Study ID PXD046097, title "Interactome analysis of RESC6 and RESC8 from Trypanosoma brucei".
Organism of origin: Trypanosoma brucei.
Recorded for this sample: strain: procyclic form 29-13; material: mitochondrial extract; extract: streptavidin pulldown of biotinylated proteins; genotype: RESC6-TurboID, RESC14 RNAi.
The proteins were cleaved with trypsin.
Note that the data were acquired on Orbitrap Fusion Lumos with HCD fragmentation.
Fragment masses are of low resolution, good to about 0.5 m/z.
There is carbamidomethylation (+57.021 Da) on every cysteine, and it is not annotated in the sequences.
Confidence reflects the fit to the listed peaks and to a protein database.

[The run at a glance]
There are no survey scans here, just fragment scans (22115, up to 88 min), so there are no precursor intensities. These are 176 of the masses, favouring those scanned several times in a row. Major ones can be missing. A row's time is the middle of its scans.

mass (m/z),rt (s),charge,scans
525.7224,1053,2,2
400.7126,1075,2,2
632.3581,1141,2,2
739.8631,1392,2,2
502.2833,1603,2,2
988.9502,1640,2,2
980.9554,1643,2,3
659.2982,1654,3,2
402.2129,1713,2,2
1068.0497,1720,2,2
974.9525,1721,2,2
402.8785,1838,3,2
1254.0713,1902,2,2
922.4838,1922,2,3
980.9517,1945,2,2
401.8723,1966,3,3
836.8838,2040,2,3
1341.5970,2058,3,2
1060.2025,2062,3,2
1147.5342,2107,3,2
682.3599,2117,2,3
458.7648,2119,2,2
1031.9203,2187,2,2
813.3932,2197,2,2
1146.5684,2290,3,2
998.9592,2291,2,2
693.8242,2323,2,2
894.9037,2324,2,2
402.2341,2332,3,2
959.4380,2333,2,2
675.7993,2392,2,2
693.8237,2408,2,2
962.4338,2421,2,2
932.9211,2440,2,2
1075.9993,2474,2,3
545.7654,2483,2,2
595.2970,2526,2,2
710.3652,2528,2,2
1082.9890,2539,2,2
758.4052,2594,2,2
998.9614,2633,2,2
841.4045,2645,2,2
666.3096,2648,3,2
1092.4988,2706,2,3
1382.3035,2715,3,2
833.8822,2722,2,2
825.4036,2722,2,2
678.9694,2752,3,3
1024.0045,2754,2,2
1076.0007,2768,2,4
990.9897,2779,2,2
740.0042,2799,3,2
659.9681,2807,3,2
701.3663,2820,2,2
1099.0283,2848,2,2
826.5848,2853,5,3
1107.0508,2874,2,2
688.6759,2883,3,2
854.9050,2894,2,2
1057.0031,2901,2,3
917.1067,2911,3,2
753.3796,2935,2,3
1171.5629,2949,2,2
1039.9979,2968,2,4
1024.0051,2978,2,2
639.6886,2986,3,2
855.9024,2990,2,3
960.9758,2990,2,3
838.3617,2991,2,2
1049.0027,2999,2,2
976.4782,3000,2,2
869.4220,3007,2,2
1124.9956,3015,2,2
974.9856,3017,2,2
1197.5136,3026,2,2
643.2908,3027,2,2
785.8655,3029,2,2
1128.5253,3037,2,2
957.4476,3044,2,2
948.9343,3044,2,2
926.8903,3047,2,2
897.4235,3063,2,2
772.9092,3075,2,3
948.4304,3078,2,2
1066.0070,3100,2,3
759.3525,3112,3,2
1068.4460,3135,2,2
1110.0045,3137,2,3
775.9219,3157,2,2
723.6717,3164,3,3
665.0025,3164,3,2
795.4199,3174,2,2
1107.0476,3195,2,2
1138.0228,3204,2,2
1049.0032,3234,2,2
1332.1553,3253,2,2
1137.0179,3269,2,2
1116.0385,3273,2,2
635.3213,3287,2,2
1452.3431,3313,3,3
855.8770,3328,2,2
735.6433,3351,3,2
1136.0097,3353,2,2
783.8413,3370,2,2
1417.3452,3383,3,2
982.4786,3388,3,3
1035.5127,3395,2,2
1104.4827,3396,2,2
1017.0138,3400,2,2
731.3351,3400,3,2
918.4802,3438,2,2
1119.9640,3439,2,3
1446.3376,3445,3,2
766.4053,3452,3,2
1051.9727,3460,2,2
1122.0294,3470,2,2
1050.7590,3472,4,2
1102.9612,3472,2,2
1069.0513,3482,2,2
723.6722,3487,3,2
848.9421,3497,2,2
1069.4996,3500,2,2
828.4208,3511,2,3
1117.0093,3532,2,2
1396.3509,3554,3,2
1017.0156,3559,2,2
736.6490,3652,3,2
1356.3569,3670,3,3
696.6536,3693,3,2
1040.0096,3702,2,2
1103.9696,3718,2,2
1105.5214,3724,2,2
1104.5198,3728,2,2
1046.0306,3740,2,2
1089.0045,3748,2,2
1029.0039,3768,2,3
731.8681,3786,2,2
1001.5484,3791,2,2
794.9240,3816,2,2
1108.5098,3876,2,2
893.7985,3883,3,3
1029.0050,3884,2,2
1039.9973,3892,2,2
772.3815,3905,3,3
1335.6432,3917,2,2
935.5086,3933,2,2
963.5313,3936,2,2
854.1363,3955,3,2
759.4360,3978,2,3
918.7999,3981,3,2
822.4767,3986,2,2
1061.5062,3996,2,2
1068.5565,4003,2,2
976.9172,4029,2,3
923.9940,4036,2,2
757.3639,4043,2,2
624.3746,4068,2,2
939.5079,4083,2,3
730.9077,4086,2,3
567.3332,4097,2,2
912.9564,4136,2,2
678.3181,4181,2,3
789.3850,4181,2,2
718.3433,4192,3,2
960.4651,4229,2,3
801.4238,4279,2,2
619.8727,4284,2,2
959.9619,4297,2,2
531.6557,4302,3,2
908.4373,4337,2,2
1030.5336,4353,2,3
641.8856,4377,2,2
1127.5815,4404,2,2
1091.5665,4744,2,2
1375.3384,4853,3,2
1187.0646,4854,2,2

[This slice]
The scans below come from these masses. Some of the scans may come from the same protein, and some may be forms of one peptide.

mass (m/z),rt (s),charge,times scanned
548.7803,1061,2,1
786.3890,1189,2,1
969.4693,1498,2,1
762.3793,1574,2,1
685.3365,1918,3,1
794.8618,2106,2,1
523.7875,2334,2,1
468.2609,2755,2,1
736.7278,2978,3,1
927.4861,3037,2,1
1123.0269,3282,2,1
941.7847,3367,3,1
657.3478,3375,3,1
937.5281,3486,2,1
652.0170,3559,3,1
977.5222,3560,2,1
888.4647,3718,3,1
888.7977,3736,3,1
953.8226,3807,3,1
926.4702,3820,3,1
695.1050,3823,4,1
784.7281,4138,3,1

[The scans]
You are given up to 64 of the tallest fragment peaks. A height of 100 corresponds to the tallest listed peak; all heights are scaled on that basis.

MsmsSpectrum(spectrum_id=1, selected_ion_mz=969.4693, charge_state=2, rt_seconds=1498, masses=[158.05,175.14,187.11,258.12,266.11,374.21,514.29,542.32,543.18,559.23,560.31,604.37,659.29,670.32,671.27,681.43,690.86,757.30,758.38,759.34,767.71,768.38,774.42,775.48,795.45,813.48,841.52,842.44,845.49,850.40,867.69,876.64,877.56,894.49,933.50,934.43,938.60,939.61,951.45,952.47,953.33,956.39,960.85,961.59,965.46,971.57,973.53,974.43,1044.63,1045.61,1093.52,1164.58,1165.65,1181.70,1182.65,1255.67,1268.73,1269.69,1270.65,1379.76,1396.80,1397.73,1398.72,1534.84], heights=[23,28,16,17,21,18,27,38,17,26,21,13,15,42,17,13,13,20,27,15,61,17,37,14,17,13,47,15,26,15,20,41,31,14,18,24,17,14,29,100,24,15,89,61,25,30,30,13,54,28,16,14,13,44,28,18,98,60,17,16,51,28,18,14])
Candidate sequences:
- GEAFHQSHAQAGLTEAQR (prob. 0.99)
From: Uncharacterized protein (Tb07.13M20.300, Q57YB5)
Fragment assignments:
* 158.05 = y1-17
* 175.14 = y1
* 187.11 = b2
* 258.12 = b3
* 374.21 = y3
* 514.29 = a5
* 542.32 = b5
* 543.18 = b5 iso1
* 604.37 = y5
* 670.32 = b6
* 671.27 = b6 iso1
* 757.30 = b7
* 767.71 = y14^2
* 774.42 = y7
* 775.48 = y7 iso1
* 845.49 = y8
* 876.64 = y16^2
* 894.49 = b8
* 960.85 = precursor-18^2
* 965.46 = b9
* 973.53 = y9
* 974.43 = y9 iso1
* 1044.63 = y10
* 1045.61 = y10 iso1
* 1093.52 = b10
* 1164.58 = b11
* 1181.70 = y11
* 1182.65 = y11 iso1
* 1268.73 = y12
* 1269.69 = y12 iso1
* 1379.76 = y13-17
* 1396.80 = y13
* 1397.73 = y13 iso1

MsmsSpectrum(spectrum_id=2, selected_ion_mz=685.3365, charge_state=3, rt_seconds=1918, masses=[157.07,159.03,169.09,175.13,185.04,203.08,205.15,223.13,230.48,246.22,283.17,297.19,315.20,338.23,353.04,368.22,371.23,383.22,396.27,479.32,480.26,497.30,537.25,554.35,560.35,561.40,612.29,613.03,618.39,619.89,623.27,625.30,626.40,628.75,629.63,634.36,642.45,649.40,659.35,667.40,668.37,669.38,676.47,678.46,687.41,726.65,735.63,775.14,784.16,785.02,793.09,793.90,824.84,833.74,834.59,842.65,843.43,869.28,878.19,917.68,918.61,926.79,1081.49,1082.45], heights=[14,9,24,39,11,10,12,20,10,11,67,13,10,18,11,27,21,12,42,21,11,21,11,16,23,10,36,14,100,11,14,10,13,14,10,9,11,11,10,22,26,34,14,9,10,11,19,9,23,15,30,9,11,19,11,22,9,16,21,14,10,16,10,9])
Candidate sequences:
- SDPAVDNVAPLRDEDERR (prob. 0.99)
From: Uncharacterized protein (Tb07.13M20.300, Q57YB5)
Fragment assignments:
* 175.13 = y1
* 185.04 = b2-18
* 203.08 = b2
* 371.23 = b4
* 396.27 = y9^3
* 618.39 = b12^2
* 628.75 = y10^2
* 669.38 = y11-18^2
* 678.46 = y11^2
* 735.63 = y12^2
* 793.09 = y13^2
* 842.65 = y14^2
* 878.19 = y15^2
* 926.79 = y16^2

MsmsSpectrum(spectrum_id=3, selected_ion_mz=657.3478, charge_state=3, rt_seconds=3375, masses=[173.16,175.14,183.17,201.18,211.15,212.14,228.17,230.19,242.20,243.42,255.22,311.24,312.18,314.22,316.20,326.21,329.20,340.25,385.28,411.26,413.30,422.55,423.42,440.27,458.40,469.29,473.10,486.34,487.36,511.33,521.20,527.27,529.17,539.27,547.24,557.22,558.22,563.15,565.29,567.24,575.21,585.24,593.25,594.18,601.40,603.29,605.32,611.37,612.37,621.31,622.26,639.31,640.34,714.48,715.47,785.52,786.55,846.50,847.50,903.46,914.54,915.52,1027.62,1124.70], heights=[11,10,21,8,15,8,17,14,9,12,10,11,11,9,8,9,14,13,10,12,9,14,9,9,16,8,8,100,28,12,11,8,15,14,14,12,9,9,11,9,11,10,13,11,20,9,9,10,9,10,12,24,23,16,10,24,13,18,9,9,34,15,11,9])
Candidate sequences:
- IQM(ox)KDDVPLEALDPLTR (prob. 0.99)
From: Mitochondrial RNA binding complex 1 subunit (Tb04.1D20.380, Q57Y19)
Fragment assignments:
* 175.14 = y1
* 242.20 = b2
* 469.29 = y4-17
* 486.34 = y4
* 487.36 = y4 iso1
* 529.17 = b9^2
* 563.15 = y10^2
* 601.40 = y5
* 714.48 = y6
* 715.47 = y6 iso1
* 785.52 = y7
* 786.55 = y7 iso1
* 846.50 = b7
* 847.50 = b7 iso1
* 914.54 = y8
* 915.52 = y8 iso1
* 1027.62 = y9
* 1124.70 = y10

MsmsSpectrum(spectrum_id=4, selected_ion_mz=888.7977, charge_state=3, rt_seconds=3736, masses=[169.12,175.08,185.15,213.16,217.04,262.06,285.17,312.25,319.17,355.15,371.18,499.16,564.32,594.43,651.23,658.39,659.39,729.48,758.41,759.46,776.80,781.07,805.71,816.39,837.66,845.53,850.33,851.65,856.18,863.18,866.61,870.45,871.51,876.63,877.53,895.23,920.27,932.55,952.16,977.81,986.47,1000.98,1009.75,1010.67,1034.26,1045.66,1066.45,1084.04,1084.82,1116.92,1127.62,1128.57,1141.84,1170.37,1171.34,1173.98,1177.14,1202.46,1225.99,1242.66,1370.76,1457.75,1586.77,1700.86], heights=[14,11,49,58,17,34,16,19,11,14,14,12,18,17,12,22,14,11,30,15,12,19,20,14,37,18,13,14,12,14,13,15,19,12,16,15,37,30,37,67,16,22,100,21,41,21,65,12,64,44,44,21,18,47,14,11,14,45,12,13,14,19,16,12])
Candidate sequences:
- VIVANPVSALLESGADPDEKPVEGEK picked at isotope +1 (prob. 0.75)
- VIVAN(deam)PVSALLESGADPDEKPVEGEK (prob. 0.10)
Deamidation and a 13C precursor both add about 1 Da.
From: Uncharacterized protein (Tb07.13M20.300, Q57YB5), if the peptide is right
Fragment assignments (first sequence):
* 185.15 = a2
* 213.16 = b2
* 312.25 = b3
* 564.32 = y10^2
* 594.43 = b6
* 658.39 = y6
* 729.48 = y14^2
* 850.33 = y16^2
* 851.65 = b9
* 986.47 = y19^2
* 1084.04 = y21^2
* 1127.62 = y10
* 1128.57 = y10 iso1
* 1225.99 = y24^2
* 1242.66 = y11
* 1370.76 = y13
* 1457.75 = y14
* 1586.77 = y15

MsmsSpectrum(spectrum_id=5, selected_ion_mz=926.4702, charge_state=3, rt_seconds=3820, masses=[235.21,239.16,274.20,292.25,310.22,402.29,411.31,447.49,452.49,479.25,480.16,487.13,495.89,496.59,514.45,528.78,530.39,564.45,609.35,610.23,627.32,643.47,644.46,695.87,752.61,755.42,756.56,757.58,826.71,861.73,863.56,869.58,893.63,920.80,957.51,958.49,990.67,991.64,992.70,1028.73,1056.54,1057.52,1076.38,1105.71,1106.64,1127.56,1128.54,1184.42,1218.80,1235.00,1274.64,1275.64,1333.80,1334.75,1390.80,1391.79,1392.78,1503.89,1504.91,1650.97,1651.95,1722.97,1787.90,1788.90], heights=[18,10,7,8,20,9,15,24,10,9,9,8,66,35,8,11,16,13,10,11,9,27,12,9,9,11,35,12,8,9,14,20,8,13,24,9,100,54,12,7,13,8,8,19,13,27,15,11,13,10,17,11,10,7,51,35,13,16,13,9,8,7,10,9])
Candidate sequences:
- ATHTSEGASDVAFIGDLDPHLLQNLR (prob. 0.99)
From: Mitochondrial RNA binding complex 1 subunit (Tb04.1D20.380, Q57Y19)
Fragment assignments:
* 292.25 = b3-18
* 310.22 = b3
* 402.29 = y3
* 411.31 = b4
* 447.49 = y7^2
* 479.25 = b10^2
* 495.89 = y8^2
* 528.78 = b11^2
* 530.39 = y4
* 564.45 = b12^2
* 609.35 = b6-18
* 627.32 = b6
* 643.47 = y5
* 644.46 = y5 iso1
* 695.87 = y12^2
* 752.61 = y13^2
* 755.42 = b8
* 756.56 = y6
* 757.58 = y6 iso1
* 861.73 = y15^2
* 869.58 = y24^3
* 893.63 = y7
* 920.80 = precursor-18^3
* 957.51 = b10
* 958.49 = b10 iso1
* 990.67 = y8
* 991.64 = y8 iso1
* 1056.54 = b11
* 1057.52 = b11 iso1
* 1076.38 = y20^2
* 1105.71 = y9
* 1106.64 = y9 iso1
* 1127.56 = b12
* 1128.54 = b12 iso1
* 1184.42 = y22^2
* 1218.80 = y10
* 1235.00 = y23^2
* 1274.64 = b13
* 1275.64 = b13 iso1
* 1333.80 = y11
* 1334.75 = y11 iso1
* 1390.80 = y12
* 1391.79 = y12 iso1
* 1503.89 = y13
* 1504.91 = y13 iso1
* 1650.97 = y14
* 1651.95 = y14 iso1
* 1787.90 = b18
* 1788.90 = b18 iso1

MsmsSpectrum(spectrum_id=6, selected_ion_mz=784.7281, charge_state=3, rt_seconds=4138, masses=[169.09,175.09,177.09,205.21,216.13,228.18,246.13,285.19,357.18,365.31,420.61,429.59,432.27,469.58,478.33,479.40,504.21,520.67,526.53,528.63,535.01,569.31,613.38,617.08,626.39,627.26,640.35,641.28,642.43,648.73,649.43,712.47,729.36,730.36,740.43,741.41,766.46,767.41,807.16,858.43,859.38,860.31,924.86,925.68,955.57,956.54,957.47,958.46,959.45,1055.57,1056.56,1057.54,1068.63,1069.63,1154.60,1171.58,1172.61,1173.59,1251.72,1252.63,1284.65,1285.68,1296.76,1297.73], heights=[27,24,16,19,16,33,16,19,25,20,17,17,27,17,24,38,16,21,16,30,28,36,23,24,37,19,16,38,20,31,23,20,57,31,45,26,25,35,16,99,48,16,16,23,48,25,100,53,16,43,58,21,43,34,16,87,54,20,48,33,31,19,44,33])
Candidate sequences:
- LNEFHVSQLLDVVECHWAR (prob. 0.99)
From: Mitochondrial RNA binding complex 1 subunit (Tb04.1D20.380, Q57Y19)
Fragment assignments:
* 175.09 = y1
* 228.18 = b2
* 246.13 = y2
* 285.19 = y4^2
* 357.18 = b3
* 365.31 = y5^2
* 432.27 = y3
* 478.33 = b8^2
* 479.40 = y7^2
* 504.21 = b4
* 535.01 = b9^2
* 569.31 = y4
* 613.38 = a5
* 617.08 = y15^3
* 641.28 = b5 or b16^3
* 648.73 = b11^2
* 712.47 = a6
* 729.36 = y5
* 730.36 = y5 iso1
* 740.43 = b6
* 741.41 = b6 iso1
* 807.16 = y13^2
* 858.43 = y6
* 859.38 = y6 iso1
* 924.86 = y15^2
* 955.57 = b8
* 956.54 = b8 iso1
* 957.47 = y7
* 958.46 = y7 iso1
* 1056.56 = y8
* 1057.54 = y8 iso1
* 1068.63 = b9
* 1069.63 = b9 iso1
* 1171.58 = y9
* 1172.61 = y9 iso1
* 1284.65 = y10
* 1285.68 = y10 iso1
* 1296.76 = b11
* 1297.73 = b11 iso1

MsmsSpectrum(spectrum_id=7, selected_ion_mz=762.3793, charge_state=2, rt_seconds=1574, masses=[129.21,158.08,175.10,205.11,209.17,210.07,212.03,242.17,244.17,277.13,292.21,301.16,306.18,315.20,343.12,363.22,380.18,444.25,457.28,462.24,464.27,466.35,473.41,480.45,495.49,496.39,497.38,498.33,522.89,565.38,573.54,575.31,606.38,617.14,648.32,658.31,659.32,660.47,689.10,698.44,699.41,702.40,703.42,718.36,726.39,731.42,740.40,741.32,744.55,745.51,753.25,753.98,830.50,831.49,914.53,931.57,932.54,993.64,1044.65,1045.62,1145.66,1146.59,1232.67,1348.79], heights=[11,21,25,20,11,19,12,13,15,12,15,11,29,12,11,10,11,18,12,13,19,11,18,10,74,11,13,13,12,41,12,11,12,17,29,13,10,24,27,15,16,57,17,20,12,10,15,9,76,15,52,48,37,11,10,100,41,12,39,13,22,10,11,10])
Candidate sequences:
- FGSSTITQHTTTSR (prob. 0.99)
From: Uncharacterized protein (Tb07.13M20.300, Q57YB5)
Fragment assignments:
* 175.10 = y1
* 205.11 = b2
* 244.17 = y2-18
* 292.21 = b3
* 363.22 = y3
* 462.24 = b5-18
* 464.27 = y4
* 466.35 = y8^2
* 480.45 = b9^2 or b5
* 522.89 = y9^2
* 565.38 = y5
* 573.54 = y10^2
* 575.31 = b6-18
* 617.14 = y11^2
* 660.47 = y12^2
* 689.10 = y13^2
* 702.40 = y6
* 703.42 = y6 iso1
* 753.25 = precursor-18^2
* 830.50 = y7
* 831.49 = y7 iso1
* 914.53 = y8-17
* 931.57 = y8
* 932.54 = y8 iso1
* 1044.65 = y9
* 1045.62 = y9 iso1
* 1145.66 = y10
* 1146.59 = y10 iso1
* 1232.67 = y11

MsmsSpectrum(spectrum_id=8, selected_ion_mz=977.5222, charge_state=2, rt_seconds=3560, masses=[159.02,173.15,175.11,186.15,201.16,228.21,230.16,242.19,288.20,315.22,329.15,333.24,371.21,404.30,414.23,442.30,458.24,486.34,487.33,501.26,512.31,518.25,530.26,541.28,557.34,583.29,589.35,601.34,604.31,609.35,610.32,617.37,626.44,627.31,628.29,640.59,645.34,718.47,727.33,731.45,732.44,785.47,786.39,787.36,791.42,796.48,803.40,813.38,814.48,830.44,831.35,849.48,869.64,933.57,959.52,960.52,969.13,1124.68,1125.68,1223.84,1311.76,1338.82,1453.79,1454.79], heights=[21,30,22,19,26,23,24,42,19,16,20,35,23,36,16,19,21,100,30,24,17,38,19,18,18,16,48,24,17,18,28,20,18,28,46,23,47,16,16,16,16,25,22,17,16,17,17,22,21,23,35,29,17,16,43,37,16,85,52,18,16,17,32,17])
Compared with scan 3, the neutral mass is about 15.99 Da lighter. Recurring here: scan 3's b2, y1, y4, y5, y7 and y10. Moved by the same mass: that scan's b7 to 830.44.
Candidate sequences:
- IQMKDDVPLEALDPLTR (prob. 0.99)
From: Mitochondrial RNA binding complex 1 subunit (Tb04.1D20.380, Q57Y19)
Fragment assignments:
* 175.11 = y1
* 242.19 = b2
* 371.21 = y3-18
* 458.24 = y8^2
* 486.34 = y4
* 487.33 = y4 iso1
* 501.26 = b4
* 583.29 = y5-18
* 601.34 = y5
* 727.33 = y13^2
* 731.45 = b6
* 785.47 = y7
* 791.42 = y14^2
* 813.38 = b7-17
* 830.44 = b7
* 1124.68 = y10
* 1125.68 = y10 iso1
* 1223.84 = y11
* 1338.82 = y12
* 1453.79 = y13
* 1454.79 = y13 iso1

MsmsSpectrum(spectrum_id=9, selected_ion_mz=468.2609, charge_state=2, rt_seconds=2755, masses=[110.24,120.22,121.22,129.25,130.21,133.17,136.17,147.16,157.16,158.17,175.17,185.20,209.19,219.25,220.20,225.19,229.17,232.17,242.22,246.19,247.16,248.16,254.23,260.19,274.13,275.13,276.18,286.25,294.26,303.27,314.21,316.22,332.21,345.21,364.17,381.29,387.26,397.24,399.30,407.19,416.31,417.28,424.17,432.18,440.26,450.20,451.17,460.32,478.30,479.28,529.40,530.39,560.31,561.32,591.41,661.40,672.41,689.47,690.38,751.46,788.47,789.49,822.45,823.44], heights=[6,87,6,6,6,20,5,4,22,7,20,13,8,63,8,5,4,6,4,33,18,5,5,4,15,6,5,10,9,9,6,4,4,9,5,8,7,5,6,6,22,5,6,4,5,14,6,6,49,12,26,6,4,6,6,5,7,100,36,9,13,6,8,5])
Candidate sequences:
- FVCLLQR (prob. 0.99)
From: Mitochondrial RNA binding complex 1 subunit (Tb04.1D20.380, Q57Y19)
Fragment assignments:
* 157.16 = y1-18
* 175.17 = y1
* 219.25 = a2
* 229.17 = b2-18
* 247.16 = b2
* 286.25 = y2-17
* 303.27 = y2
* 345.21 = y5^2
* 399.30 = y3-17
* 407.19 = b3
* 416.31 = y3
* 417.28 = y3 iso1
* 529.40 = y4
* 530.39 = y4 iso1
* 672.41 = y5-17
* 689.47 = y5
* 690.38 = y5 iso1
* 788.47 = y6
* 789.49 = y6 iso1

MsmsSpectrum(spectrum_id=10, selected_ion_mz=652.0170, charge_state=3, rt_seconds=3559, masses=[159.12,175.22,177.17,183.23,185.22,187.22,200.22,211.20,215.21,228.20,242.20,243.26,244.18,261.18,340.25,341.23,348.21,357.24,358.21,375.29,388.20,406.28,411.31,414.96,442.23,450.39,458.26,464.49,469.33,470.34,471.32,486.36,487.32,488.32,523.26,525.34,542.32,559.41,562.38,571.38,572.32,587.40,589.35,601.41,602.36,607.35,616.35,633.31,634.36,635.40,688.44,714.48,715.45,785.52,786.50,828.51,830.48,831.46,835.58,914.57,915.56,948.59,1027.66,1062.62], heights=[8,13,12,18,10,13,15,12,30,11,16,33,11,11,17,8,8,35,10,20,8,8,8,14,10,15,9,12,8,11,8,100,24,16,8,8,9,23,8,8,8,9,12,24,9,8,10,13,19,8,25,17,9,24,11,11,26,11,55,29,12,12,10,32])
The same neutral mass as scan 8, at another charge and at about the same time. The peaks in common include scan 8's b2, b7, y1, y4, y5 and y7.
Candidate sequences:
- IQMKDDVPLEALDPLTR (prob. 0.98)
From: Mitochondrial RNA binding complex 1 subunit (Tb04.1D20.380, Q57Y19)
Fragment assignments:
* 175.22 = y1
* 242.20 = b2
* 464.49 = b8^2
* 469.33 = y4-17
* 486.36 = y4
* 487.32 = y4 iso1
* 601.41 = y5
* 602.36 = y5 iso1
* 616.35 = b5
* 714.48 = y6
* 715.45 = y6 iso1
* 785.52 = y7
* 786.50 = y7 iso1
* 830.48 = b7
* 831.46 = b7 iso1
* 914.57 = y8
* 915.56 = y8 iso1
* 1027.66 = y9

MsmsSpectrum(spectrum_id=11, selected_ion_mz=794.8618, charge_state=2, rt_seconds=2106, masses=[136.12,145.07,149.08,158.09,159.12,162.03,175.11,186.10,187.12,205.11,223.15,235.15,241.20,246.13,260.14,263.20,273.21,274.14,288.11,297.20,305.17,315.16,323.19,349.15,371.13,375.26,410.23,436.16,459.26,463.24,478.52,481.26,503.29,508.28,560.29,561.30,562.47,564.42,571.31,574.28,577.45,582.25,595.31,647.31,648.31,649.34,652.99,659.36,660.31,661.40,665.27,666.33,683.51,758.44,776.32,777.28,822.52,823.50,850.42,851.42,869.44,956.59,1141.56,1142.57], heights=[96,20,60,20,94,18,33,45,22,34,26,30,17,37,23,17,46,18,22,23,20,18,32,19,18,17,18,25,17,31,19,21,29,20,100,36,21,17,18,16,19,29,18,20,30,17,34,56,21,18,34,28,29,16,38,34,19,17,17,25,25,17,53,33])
Candidate sequences: no reliable match

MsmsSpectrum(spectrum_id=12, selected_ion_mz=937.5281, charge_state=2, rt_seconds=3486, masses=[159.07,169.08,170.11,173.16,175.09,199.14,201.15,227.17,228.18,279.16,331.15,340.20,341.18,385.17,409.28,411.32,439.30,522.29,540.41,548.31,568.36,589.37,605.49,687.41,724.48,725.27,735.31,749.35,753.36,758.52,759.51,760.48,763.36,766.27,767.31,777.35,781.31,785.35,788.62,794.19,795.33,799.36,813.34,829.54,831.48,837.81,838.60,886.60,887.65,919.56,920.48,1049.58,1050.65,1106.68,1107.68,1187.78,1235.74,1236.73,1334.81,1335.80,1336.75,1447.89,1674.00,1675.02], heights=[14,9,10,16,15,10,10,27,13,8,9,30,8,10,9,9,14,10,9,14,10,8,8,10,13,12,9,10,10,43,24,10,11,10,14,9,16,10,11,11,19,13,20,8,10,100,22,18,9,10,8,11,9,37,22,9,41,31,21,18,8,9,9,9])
Candidate sequences:
- SLPELVEGYKPLPLYR (prob. 0.99)
From: Uncharacterized protein (Tb10.6k15.3040, Q38AK3)
Fragment assignments:
* 173.16 = a2
* 175.09 = y1
* 201.15 = b2
* 409.28 = b4-18
* 522.29 = b5-18
* 540.41 = b5
* 548.31 = y4
* 724.48 = y12^2
* 758.52 = y6
* 759.51 = y6 iso1
* 837.81 = y14^2
* 886.60 = y7
* 887.65 = y7 iso1
* 1049.58 = y8
* 1050.65 = y8 iso1
* 1106.68 = y9
* 1107.68 = y9 iso1
* 1235.74 = y10
* 1236.73 = y10 iso1
* 1334.81 = y11
* 1335.80 = y11 iso1
* 1447.89 = y12
* 1674.00 = y14
* 1675.02 = y14 iso1

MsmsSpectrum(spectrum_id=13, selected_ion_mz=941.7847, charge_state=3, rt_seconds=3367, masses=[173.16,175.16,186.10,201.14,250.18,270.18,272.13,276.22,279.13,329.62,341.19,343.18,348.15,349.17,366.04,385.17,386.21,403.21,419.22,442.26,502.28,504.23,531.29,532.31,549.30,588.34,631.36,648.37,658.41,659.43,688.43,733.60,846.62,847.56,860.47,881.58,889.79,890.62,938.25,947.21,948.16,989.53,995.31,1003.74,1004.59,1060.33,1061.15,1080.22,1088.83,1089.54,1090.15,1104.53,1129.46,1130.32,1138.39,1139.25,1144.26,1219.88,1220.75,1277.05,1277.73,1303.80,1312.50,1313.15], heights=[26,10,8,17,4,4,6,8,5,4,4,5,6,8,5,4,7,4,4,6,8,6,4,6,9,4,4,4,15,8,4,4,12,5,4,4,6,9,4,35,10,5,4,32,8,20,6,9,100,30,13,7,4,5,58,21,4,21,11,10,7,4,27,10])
Candidate sequences:
- TVANYVGLINSPEVFDDESDRPETR (prob. 0.99)
From: Uncharacterized protein (Tb07.13M20.300, Q57YB5)
Fragment assignments:
* 173.16 = a2
* 175.16 = y1
* 201.14 = b2
* 272.13 = b3
* 276.22 = y2
* 386.21 = b4
* 502.28 = y4
* 531.29 = b5-18
* 549.30 = b5
* 631.36 = b6-17
* 648.37 = b6
* 658.41 = y5
* 659.43 = y5 iso1
* 688.43 = b7-17
* 733.60 = y12^2
* 846.62 = y14^2
* 947.21 = y16^2
* 989.53 = y8
* 1003.74 = y17^2
* 1060.33 = y18^2
* 1088.83 = y19^2
* 1104.53 = y9
* 1138.39 = y20^2
* 1219.88 = y21^2
* 1277.05 = y22^2
* 1312.50 = y23^2

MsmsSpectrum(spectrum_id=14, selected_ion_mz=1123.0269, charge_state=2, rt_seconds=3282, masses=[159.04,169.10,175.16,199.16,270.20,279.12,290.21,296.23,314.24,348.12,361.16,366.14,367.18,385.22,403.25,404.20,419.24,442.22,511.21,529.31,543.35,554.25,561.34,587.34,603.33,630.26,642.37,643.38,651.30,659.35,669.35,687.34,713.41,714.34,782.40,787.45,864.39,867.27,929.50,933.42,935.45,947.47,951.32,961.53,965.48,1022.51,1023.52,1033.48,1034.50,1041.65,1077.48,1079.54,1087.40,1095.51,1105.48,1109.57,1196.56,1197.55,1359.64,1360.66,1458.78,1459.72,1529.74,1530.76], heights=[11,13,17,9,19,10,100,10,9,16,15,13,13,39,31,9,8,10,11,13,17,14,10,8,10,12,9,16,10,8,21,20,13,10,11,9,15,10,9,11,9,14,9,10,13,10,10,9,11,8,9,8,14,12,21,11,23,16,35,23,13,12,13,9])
Candidate sequences:
- LISLCEAVYSSSASFSHSDGK (prob. 0.99)
From: Mitochondrial RNA binding complex 1 subunit (Tb04.1D20.380, Q57Y19)
Fragment assignments:
* 199.16 = a2
* 296.23 = b3-18
* 314.24 = b3
* 543.35 = y5
* 587.34 = b5
* 630.26 = y6
* 787.45 = b7
* 864.39 = y8
* 935.45 = y9
* 1022.51 = y10
* 1109.57 = y11
* 1196.56 = y12
* 1197.55 = y12 iso1
* 1359.64 = y13
* 1360.66 = y13 iso1
* 1458.78 = y14
* 1459.72 = y14 iso1
* 1529.74 = y15
* 1530.76 = y15 iso1

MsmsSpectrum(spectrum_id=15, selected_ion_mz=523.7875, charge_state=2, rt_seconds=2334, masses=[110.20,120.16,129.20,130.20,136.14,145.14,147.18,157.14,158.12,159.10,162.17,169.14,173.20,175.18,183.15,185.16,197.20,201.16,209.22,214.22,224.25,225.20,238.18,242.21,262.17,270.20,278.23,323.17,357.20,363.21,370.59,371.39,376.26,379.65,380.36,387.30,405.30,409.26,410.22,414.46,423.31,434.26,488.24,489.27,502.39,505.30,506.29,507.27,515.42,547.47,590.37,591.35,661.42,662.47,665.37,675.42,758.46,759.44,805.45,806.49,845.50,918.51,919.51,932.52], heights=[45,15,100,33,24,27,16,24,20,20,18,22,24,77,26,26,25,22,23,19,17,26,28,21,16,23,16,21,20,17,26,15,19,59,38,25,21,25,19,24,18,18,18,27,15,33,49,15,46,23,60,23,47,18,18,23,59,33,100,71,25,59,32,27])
Candidate sequences:
- KLGMDDVLR (prob. 0.95)
From: Mitochondrial RNA binding complex 1 subunit (Tb04.1D20.380, Q57Y19)
Fragment assignments:
* 157.14 = y1-18
* 175.18 = y1
* 214.22 = a2
* 224.25 = b2-18
* 225.20 = b2-17
* 242.21 = b2
* 270.20 = y2-18
* 380.36 = b7^2
* 387.30 = y3
* 502.39 = y4
* 805.45 = y7
* 918.51 = y8
* 919.51 = y8 iso1

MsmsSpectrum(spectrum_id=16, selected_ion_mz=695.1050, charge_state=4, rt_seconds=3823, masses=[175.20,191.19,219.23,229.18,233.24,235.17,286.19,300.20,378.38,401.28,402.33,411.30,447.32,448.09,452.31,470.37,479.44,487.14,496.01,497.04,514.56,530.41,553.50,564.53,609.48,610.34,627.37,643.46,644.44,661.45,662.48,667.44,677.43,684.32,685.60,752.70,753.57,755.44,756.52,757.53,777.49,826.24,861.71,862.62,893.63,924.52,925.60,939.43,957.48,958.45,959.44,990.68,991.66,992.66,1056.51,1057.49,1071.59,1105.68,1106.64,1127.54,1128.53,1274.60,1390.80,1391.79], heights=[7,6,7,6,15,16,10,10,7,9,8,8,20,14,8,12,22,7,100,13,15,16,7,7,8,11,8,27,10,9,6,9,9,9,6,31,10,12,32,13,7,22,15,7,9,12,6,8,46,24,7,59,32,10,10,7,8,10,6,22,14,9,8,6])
The same neutral mass as scan 5, at another charge and at about the same time. The peaks in common include scan 5's y7, y7^2, y8, y8^2, y9, y12, y13^2 and y15^2.
Candidate sequences:
- ATHTSEGASDVAFIGDLDPHLLQNLR (prob. 0.99)
From: Mitochondrial RNA binding complex 1 subunit (Tb04.1D20.380, Q57Y19)
Fragment assignments:
* 175.20 = y1
* 378.38 = b8^2
* 411.30 = b4
* 447.32 = y7^2
* 470.37 = a5 or b10-18^2
* 479.44 = b10^2
* 496.01 = y8^2
* 530.41 = y4
* 553.50 = y9^2
* 564.53 = b12^2
* 610.34 = b6-17 or y10^2
* 627.37 = b6
* 643.46 = y5
* 644.44 = y5 iso1
* 667.44 = y11^2
* 684.32 = b7
* 685.60 = b14-18^2
* 752.70 = y13^2
* 755.44 = b8
* 756.52 = y6
* 757.53 = y6 iso1
* 826.24 = y14^2
* 861.71 = y15^2
* 893.63 = y7
* 939.43 = b10-18
* 957.48 = b10
* 958.45 = b10 iso1
* 990.68 = y8
* 991.66 = y8 iso1
* 1056.51 = b11
* 1057.49 = b11 iso1
* 1105.68 = y9
* 1106.64 = y9 iso1
* 1127.54 = b12
* 1128.53 = b12 iso1
* 1274.60 = b13
* 1390.80 = y12
* 1391.79 = y12 iso1

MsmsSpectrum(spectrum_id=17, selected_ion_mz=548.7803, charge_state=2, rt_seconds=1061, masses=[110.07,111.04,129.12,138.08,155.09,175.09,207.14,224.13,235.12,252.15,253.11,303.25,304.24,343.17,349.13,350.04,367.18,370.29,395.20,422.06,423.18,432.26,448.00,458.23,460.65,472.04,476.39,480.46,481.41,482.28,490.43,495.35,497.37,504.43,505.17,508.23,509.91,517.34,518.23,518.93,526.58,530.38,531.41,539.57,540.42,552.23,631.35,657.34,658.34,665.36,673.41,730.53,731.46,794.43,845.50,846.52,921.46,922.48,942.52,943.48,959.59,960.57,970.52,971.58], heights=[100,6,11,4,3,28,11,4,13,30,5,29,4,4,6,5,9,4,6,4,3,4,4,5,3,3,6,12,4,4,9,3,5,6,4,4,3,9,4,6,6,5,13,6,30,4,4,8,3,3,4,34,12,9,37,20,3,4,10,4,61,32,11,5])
Candidate sequences:
- HNDGGALEKR (prob. 0.99)
From: Mitochondrial RNA binding complex 1 subunit (Tb04.1D20.380, Q57Y19)
Fragment assignments:
* 175.09 = y1
* 224.13 = a2
* 235.12 = b2-17
* 252.15 = b2
* 303.25 = y2
* 349.13 = b3-18
* 367.18 = b3
* 432.26 = y3
* 480.46 = y9^2
* 552.23 = b6
* 665.36 = b7
* 673.41 = y6
* 730.53 = y7
* 731.46 = y7 iso1
* 794.43 = b8
* 845.50 = y8
* 846.52 = y8 iso1
* 922.48 = b9
* 942.52 = y9-17
* 943.48 = y9-17 iso1
* 959.59 = y9
* 960.57 = y9 iso1

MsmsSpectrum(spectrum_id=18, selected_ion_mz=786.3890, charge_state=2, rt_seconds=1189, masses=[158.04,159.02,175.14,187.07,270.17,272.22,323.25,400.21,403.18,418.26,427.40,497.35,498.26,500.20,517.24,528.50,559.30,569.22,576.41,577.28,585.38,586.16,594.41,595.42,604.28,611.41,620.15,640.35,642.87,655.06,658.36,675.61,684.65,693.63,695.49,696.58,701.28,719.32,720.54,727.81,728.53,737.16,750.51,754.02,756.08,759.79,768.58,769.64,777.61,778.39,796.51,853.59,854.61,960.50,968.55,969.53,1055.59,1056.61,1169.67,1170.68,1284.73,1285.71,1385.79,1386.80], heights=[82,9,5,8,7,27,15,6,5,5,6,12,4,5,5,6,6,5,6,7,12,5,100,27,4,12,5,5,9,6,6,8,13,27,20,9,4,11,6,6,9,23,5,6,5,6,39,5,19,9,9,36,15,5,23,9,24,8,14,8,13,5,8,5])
Candidate sequences:
- VSTDNSDGTTPPKPR (prob. 0.99)
From: Mitochondrial RNA binding complex 1 subunit (Tb04.1D20.380, Q57Y19)
Fragment assignments:
* 158.04 = y1-17
* 175.14 = y1
* 187.07 = b2
* 270.17 = b3-18
* 272.22 = y2
* 400.21 = y3
* 403.18 = b4
* 418.26 = y8-18^2
* 427.40 = y8^2
* 497.35 = y4
* 498.26 = y4 iso1
* 500.20 = b5-17
* 517.24 = b5
* 528.50 = y10^2
* 585.38 = y11^2
* 594.41 = y5
* 595.42 = y5 iso1
* 604.28 = b6
* 642.87 = y12^2
* 693.63 = y13^2
* 695.49 = y6
* 696.58 = y6 iso1
* 701.28 = b7-18
* 719.32 = b7
* 737.16 = y14^2
* 777.61 = precursor-18^2
* 796.51 = y7
* 853.59 = y8
* 854.61 = y8 iso1
* 960.50 = b10-18
* 968.55 = y9
* 969.53 = y9 iso1
* 1055.59 = y10
* 1056.61 = y10 iso1
* 1169.67 = y11
* 1170.68 = y11 iso1
* 1284.73 = y12
* 1285.71 = y12 iso1
* 1385.79 = y13
* 1386.80 = y13 iso1

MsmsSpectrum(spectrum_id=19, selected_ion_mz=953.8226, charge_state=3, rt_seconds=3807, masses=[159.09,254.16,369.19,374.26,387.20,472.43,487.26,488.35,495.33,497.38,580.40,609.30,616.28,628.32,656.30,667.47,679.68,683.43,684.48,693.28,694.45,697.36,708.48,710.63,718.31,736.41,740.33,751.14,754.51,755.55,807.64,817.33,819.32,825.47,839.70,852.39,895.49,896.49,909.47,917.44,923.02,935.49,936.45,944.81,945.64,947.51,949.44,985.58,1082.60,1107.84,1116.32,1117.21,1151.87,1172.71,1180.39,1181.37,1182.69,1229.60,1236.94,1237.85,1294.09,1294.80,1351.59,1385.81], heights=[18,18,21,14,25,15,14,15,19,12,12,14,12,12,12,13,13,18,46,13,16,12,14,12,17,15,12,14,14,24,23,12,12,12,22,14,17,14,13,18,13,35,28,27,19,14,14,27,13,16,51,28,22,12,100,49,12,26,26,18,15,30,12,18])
Candidate sequences:
- GTLDLGAGVLRPHFNEVWCQLNYAK picked at isotope +1 (prob. 0.98)
From: Uncharacterized protein (Tb07.13M20.300, Q57YB5)
Fragment assignments:
* 254.16 = b3-18
* 369.19 = b4-18 or y6^2
* 387.20 = b4
* 495.33 = y4
* 628.32 = b7
* 718.31 = y6-18 or b14^2
* 736.41 = y6
* 839.70 = b16^2
* 947.51 = precursor-18^3
* 1082.60 = y8
* 1116.32 = y18^2
* 1151.87 = y19^2
* 1180.39 = y20^2
* 1182.69 = b21^2
* 1236.94 = y21^2
* 1294.09 = y22^2

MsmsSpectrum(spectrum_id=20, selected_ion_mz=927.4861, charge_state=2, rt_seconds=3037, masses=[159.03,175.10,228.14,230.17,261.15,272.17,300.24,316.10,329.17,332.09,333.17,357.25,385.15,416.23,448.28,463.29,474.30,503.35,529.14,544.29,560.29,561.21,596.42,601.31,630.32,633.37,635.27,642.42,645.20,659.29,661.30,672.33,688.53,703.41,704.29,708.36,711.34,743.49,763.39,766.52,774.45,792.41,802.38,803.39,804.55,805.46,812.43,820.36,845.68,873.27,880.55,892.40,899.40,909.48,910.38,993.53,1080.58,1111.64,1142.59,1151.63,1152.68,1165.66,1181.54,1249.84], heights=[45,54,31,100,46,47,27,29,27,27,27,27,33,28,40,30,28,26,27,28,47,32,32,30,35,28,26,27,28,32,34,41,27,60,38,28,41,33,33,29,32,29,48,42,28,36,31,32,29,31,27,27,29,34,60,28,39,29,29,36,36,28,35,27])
Candidate sequences:
- FGNDPVLHTAVPTMLGGK (prob. 0.90)
From: Uncharacterized protein (Tb07.13M20.300, Q57YB5)
Fragment assignments:
* 261.15 = y3
* 357.25 = y4-17
* 416.23 = b4-18
* 503.35 = a5
* 630.32 = b6
* 703.41 = y7
* 743.49 = b7
* 802.38 = y8
* 880.55 = b8
* 1111.64 = y11
* 1151.63 = b11

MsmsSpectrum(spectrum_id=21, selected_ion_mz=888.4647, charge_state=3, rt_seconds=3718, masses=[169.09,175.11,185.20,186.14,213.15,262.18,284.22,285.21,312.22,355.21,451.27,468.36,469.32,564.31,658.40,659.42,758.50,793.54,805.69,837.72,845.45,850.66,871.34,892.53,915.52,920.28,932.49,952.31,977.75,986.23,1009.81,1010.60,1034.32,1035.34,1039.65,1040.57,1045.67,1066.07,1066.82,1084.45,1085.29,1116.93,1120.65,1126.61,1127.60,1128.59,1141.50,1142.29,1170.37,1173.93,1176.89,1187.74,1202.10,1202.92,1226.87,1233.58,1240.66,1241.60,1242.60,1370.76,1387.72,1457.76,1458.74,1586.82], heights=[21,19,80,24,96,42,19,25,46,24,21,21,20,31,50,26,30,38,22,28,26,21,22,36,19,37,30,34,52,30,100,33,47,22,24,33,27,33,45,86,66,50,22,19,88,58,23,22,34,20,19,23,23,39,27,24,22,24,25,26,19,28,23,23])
Candidate sequences:
- VIVANPVSALLESGADPDEKPVEGEK (prob. 0.99)
From: Uncharacterized protein (Tb07.13M20.300, Q57YB5)
Fragment assignments:
* 185.20 = a2
* 213.15 = b2
* 284.22 = a3
* 312.22 = b3
* 355.21 = a4
* 564.31 = y10^2
* 658.40 = y6
* 659.42 = y6 iso1
* 850.66 = y16^2
* 915.52 = y8
* 986.23 = y19^2
* 1084.45 = y21^2
* 1127.60 = y10
* 1128.59 = y10 iso1
* 1141.50 = y22^2
* 1176.89 = y23^2
* 1242.60 = y11
* 1370.76 = y13
* 1457.76 = y14
* 1458.74 = y14 iso1
* 1586.82 = y15

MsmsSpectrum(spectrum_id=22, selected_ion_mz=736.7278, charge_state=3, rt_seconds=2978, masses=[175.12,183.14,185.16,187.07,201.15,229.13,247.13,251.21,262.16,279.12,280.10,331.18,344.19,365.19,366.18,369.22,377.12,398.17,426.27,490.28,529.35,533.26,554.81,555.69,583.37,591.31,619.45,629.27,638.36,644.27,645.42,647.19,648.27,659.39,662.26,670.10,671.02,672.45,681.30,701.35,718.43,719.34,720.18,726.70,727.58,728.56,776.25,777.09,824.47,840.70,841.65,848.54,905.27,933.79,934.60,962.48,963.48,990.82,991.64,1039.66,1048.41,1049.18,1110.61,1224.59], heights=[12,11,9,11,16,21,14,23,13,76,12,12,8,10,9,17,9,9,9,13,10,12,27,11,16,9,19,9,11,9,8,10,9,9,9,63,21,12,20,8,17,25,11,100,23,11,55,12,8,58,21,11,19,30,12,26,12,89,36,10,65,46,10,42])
Candidate sequences:
- LDGGGEEVITEGNSIVLRPPR (prob. 0.99)
From: Mitochondrial RNA binding complex 1 subunit (Tb04.1D20.380, Q57Y19)
Fragment assignments:
* 175.12 = y1
* 185.16 = y3^2
* 201.15 = a2
* 229.13 = b2
* 369.22 = y3
* 529.35 = b6
* 554.81 = y10^2
* 619.45 = y11^2
* 638.36 = y5
* 670.10 = y12^2
* 726.70 = y13^2
* 776.25 = y14^2
* 840.70 = y15^2
* 905.27 = y16^2
* 933.79 = y17^2
* 962.48 = y18^2
* 990.82 = y19^2
* 1048.41 = y20^2

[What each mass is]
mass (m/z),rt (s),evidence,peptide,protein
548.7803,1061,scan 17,HNDGGALEKR,Tb04.1D20.380
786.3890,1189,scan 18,VSTDNSDGTTPPKPR,Tb04.1D20.380
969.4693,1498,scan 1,GEAFHQSHAQAGLTEAQR,Tb07.13M20.300
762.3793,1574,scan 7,FGSSTITQHTTTSR,Tb07.13M20.300
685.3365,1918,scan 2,SDPAVDNVAPLRDEDERR,Tb07.13M20.300
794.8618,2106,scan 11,unassigned,-
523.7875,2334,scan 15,KLGMDDVLR,Tb04.1D20.380
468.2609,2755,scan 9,FVCLLQR,Tb04.1D20.380
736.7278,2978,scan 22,LDGGGEEVITEGNSIVLRPPR,Tb04.1D20.380
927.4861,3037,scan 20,FGNDPVLHTAVPTMLGGK,Tb07.13M20.300
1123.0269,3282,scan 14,LISLCEAVYSSSASFSHSDGK,Tb04.1D20.380
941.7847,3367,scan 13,TVANYVGLINSPEVFDDESDRPETR,Tb07.13M20.300
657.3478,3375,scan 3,IQM(ox)KDDVPLEALDPLTR,Tb04.1D20.380
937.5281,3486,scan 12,SLPELVEGYKPLPLYR,Uncharacterized protein (Q38AK3)
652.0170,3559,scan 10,IQMKDDVPLEALDPLTR,Tb04.1D20.380
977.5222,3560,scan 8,IQMKDDVPLEALDPLTR,Tb04.1D20.380
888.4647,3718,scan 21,VIVANPVSALLESGADPDEKPVEGEK,Tb07.13M20.300
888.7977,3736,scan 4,VIVANPVSALLESGADPDEKPVEGEK picked at isotope +1 (uncertain),"Tb07.13M20.300, if the peptide is right"
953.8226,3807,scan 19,GTLDLGAGVLRPHFNEVWCQLNYAK picked at isotope +1,Tb07.13M20.300
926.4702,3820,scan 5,ATHTSEGASDVAFIGDLDPHLLQNLR,Tb04.1D20.380
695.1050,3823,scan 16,ATHTSEGASDVAFIGDLDPHLLQNLR,Tb04.1D20.380
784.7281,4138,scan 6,LNEFHVSQLLDVVECHWAR,Tb04.1D20.380

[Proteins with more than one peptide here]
- Scans 1, 2, 7, 13, 19, 20 and 21: 7 peptides of Uncharacterized protein (Tb07.13M20.300, Q57YB5). These scans cover residues 35-52, 74-91, 154-178, 433-471, 583-608 and 890-907 of its 1165 residues. Scan 4 may belong here too.
- Scans 3, 5, 6, 8, 9, 10, 14, 15, 16, 17, 18 and 22: 9 peptides of Mitochondrial RNA binding complex 1 subunit (Tb04.1D20.380, Q57Y19). These scans cover residues 28-42, 131-140, 229-247, 506-531, 645-665, 698-714, 856-876, 888-894 and 916-924 of its 934 residues.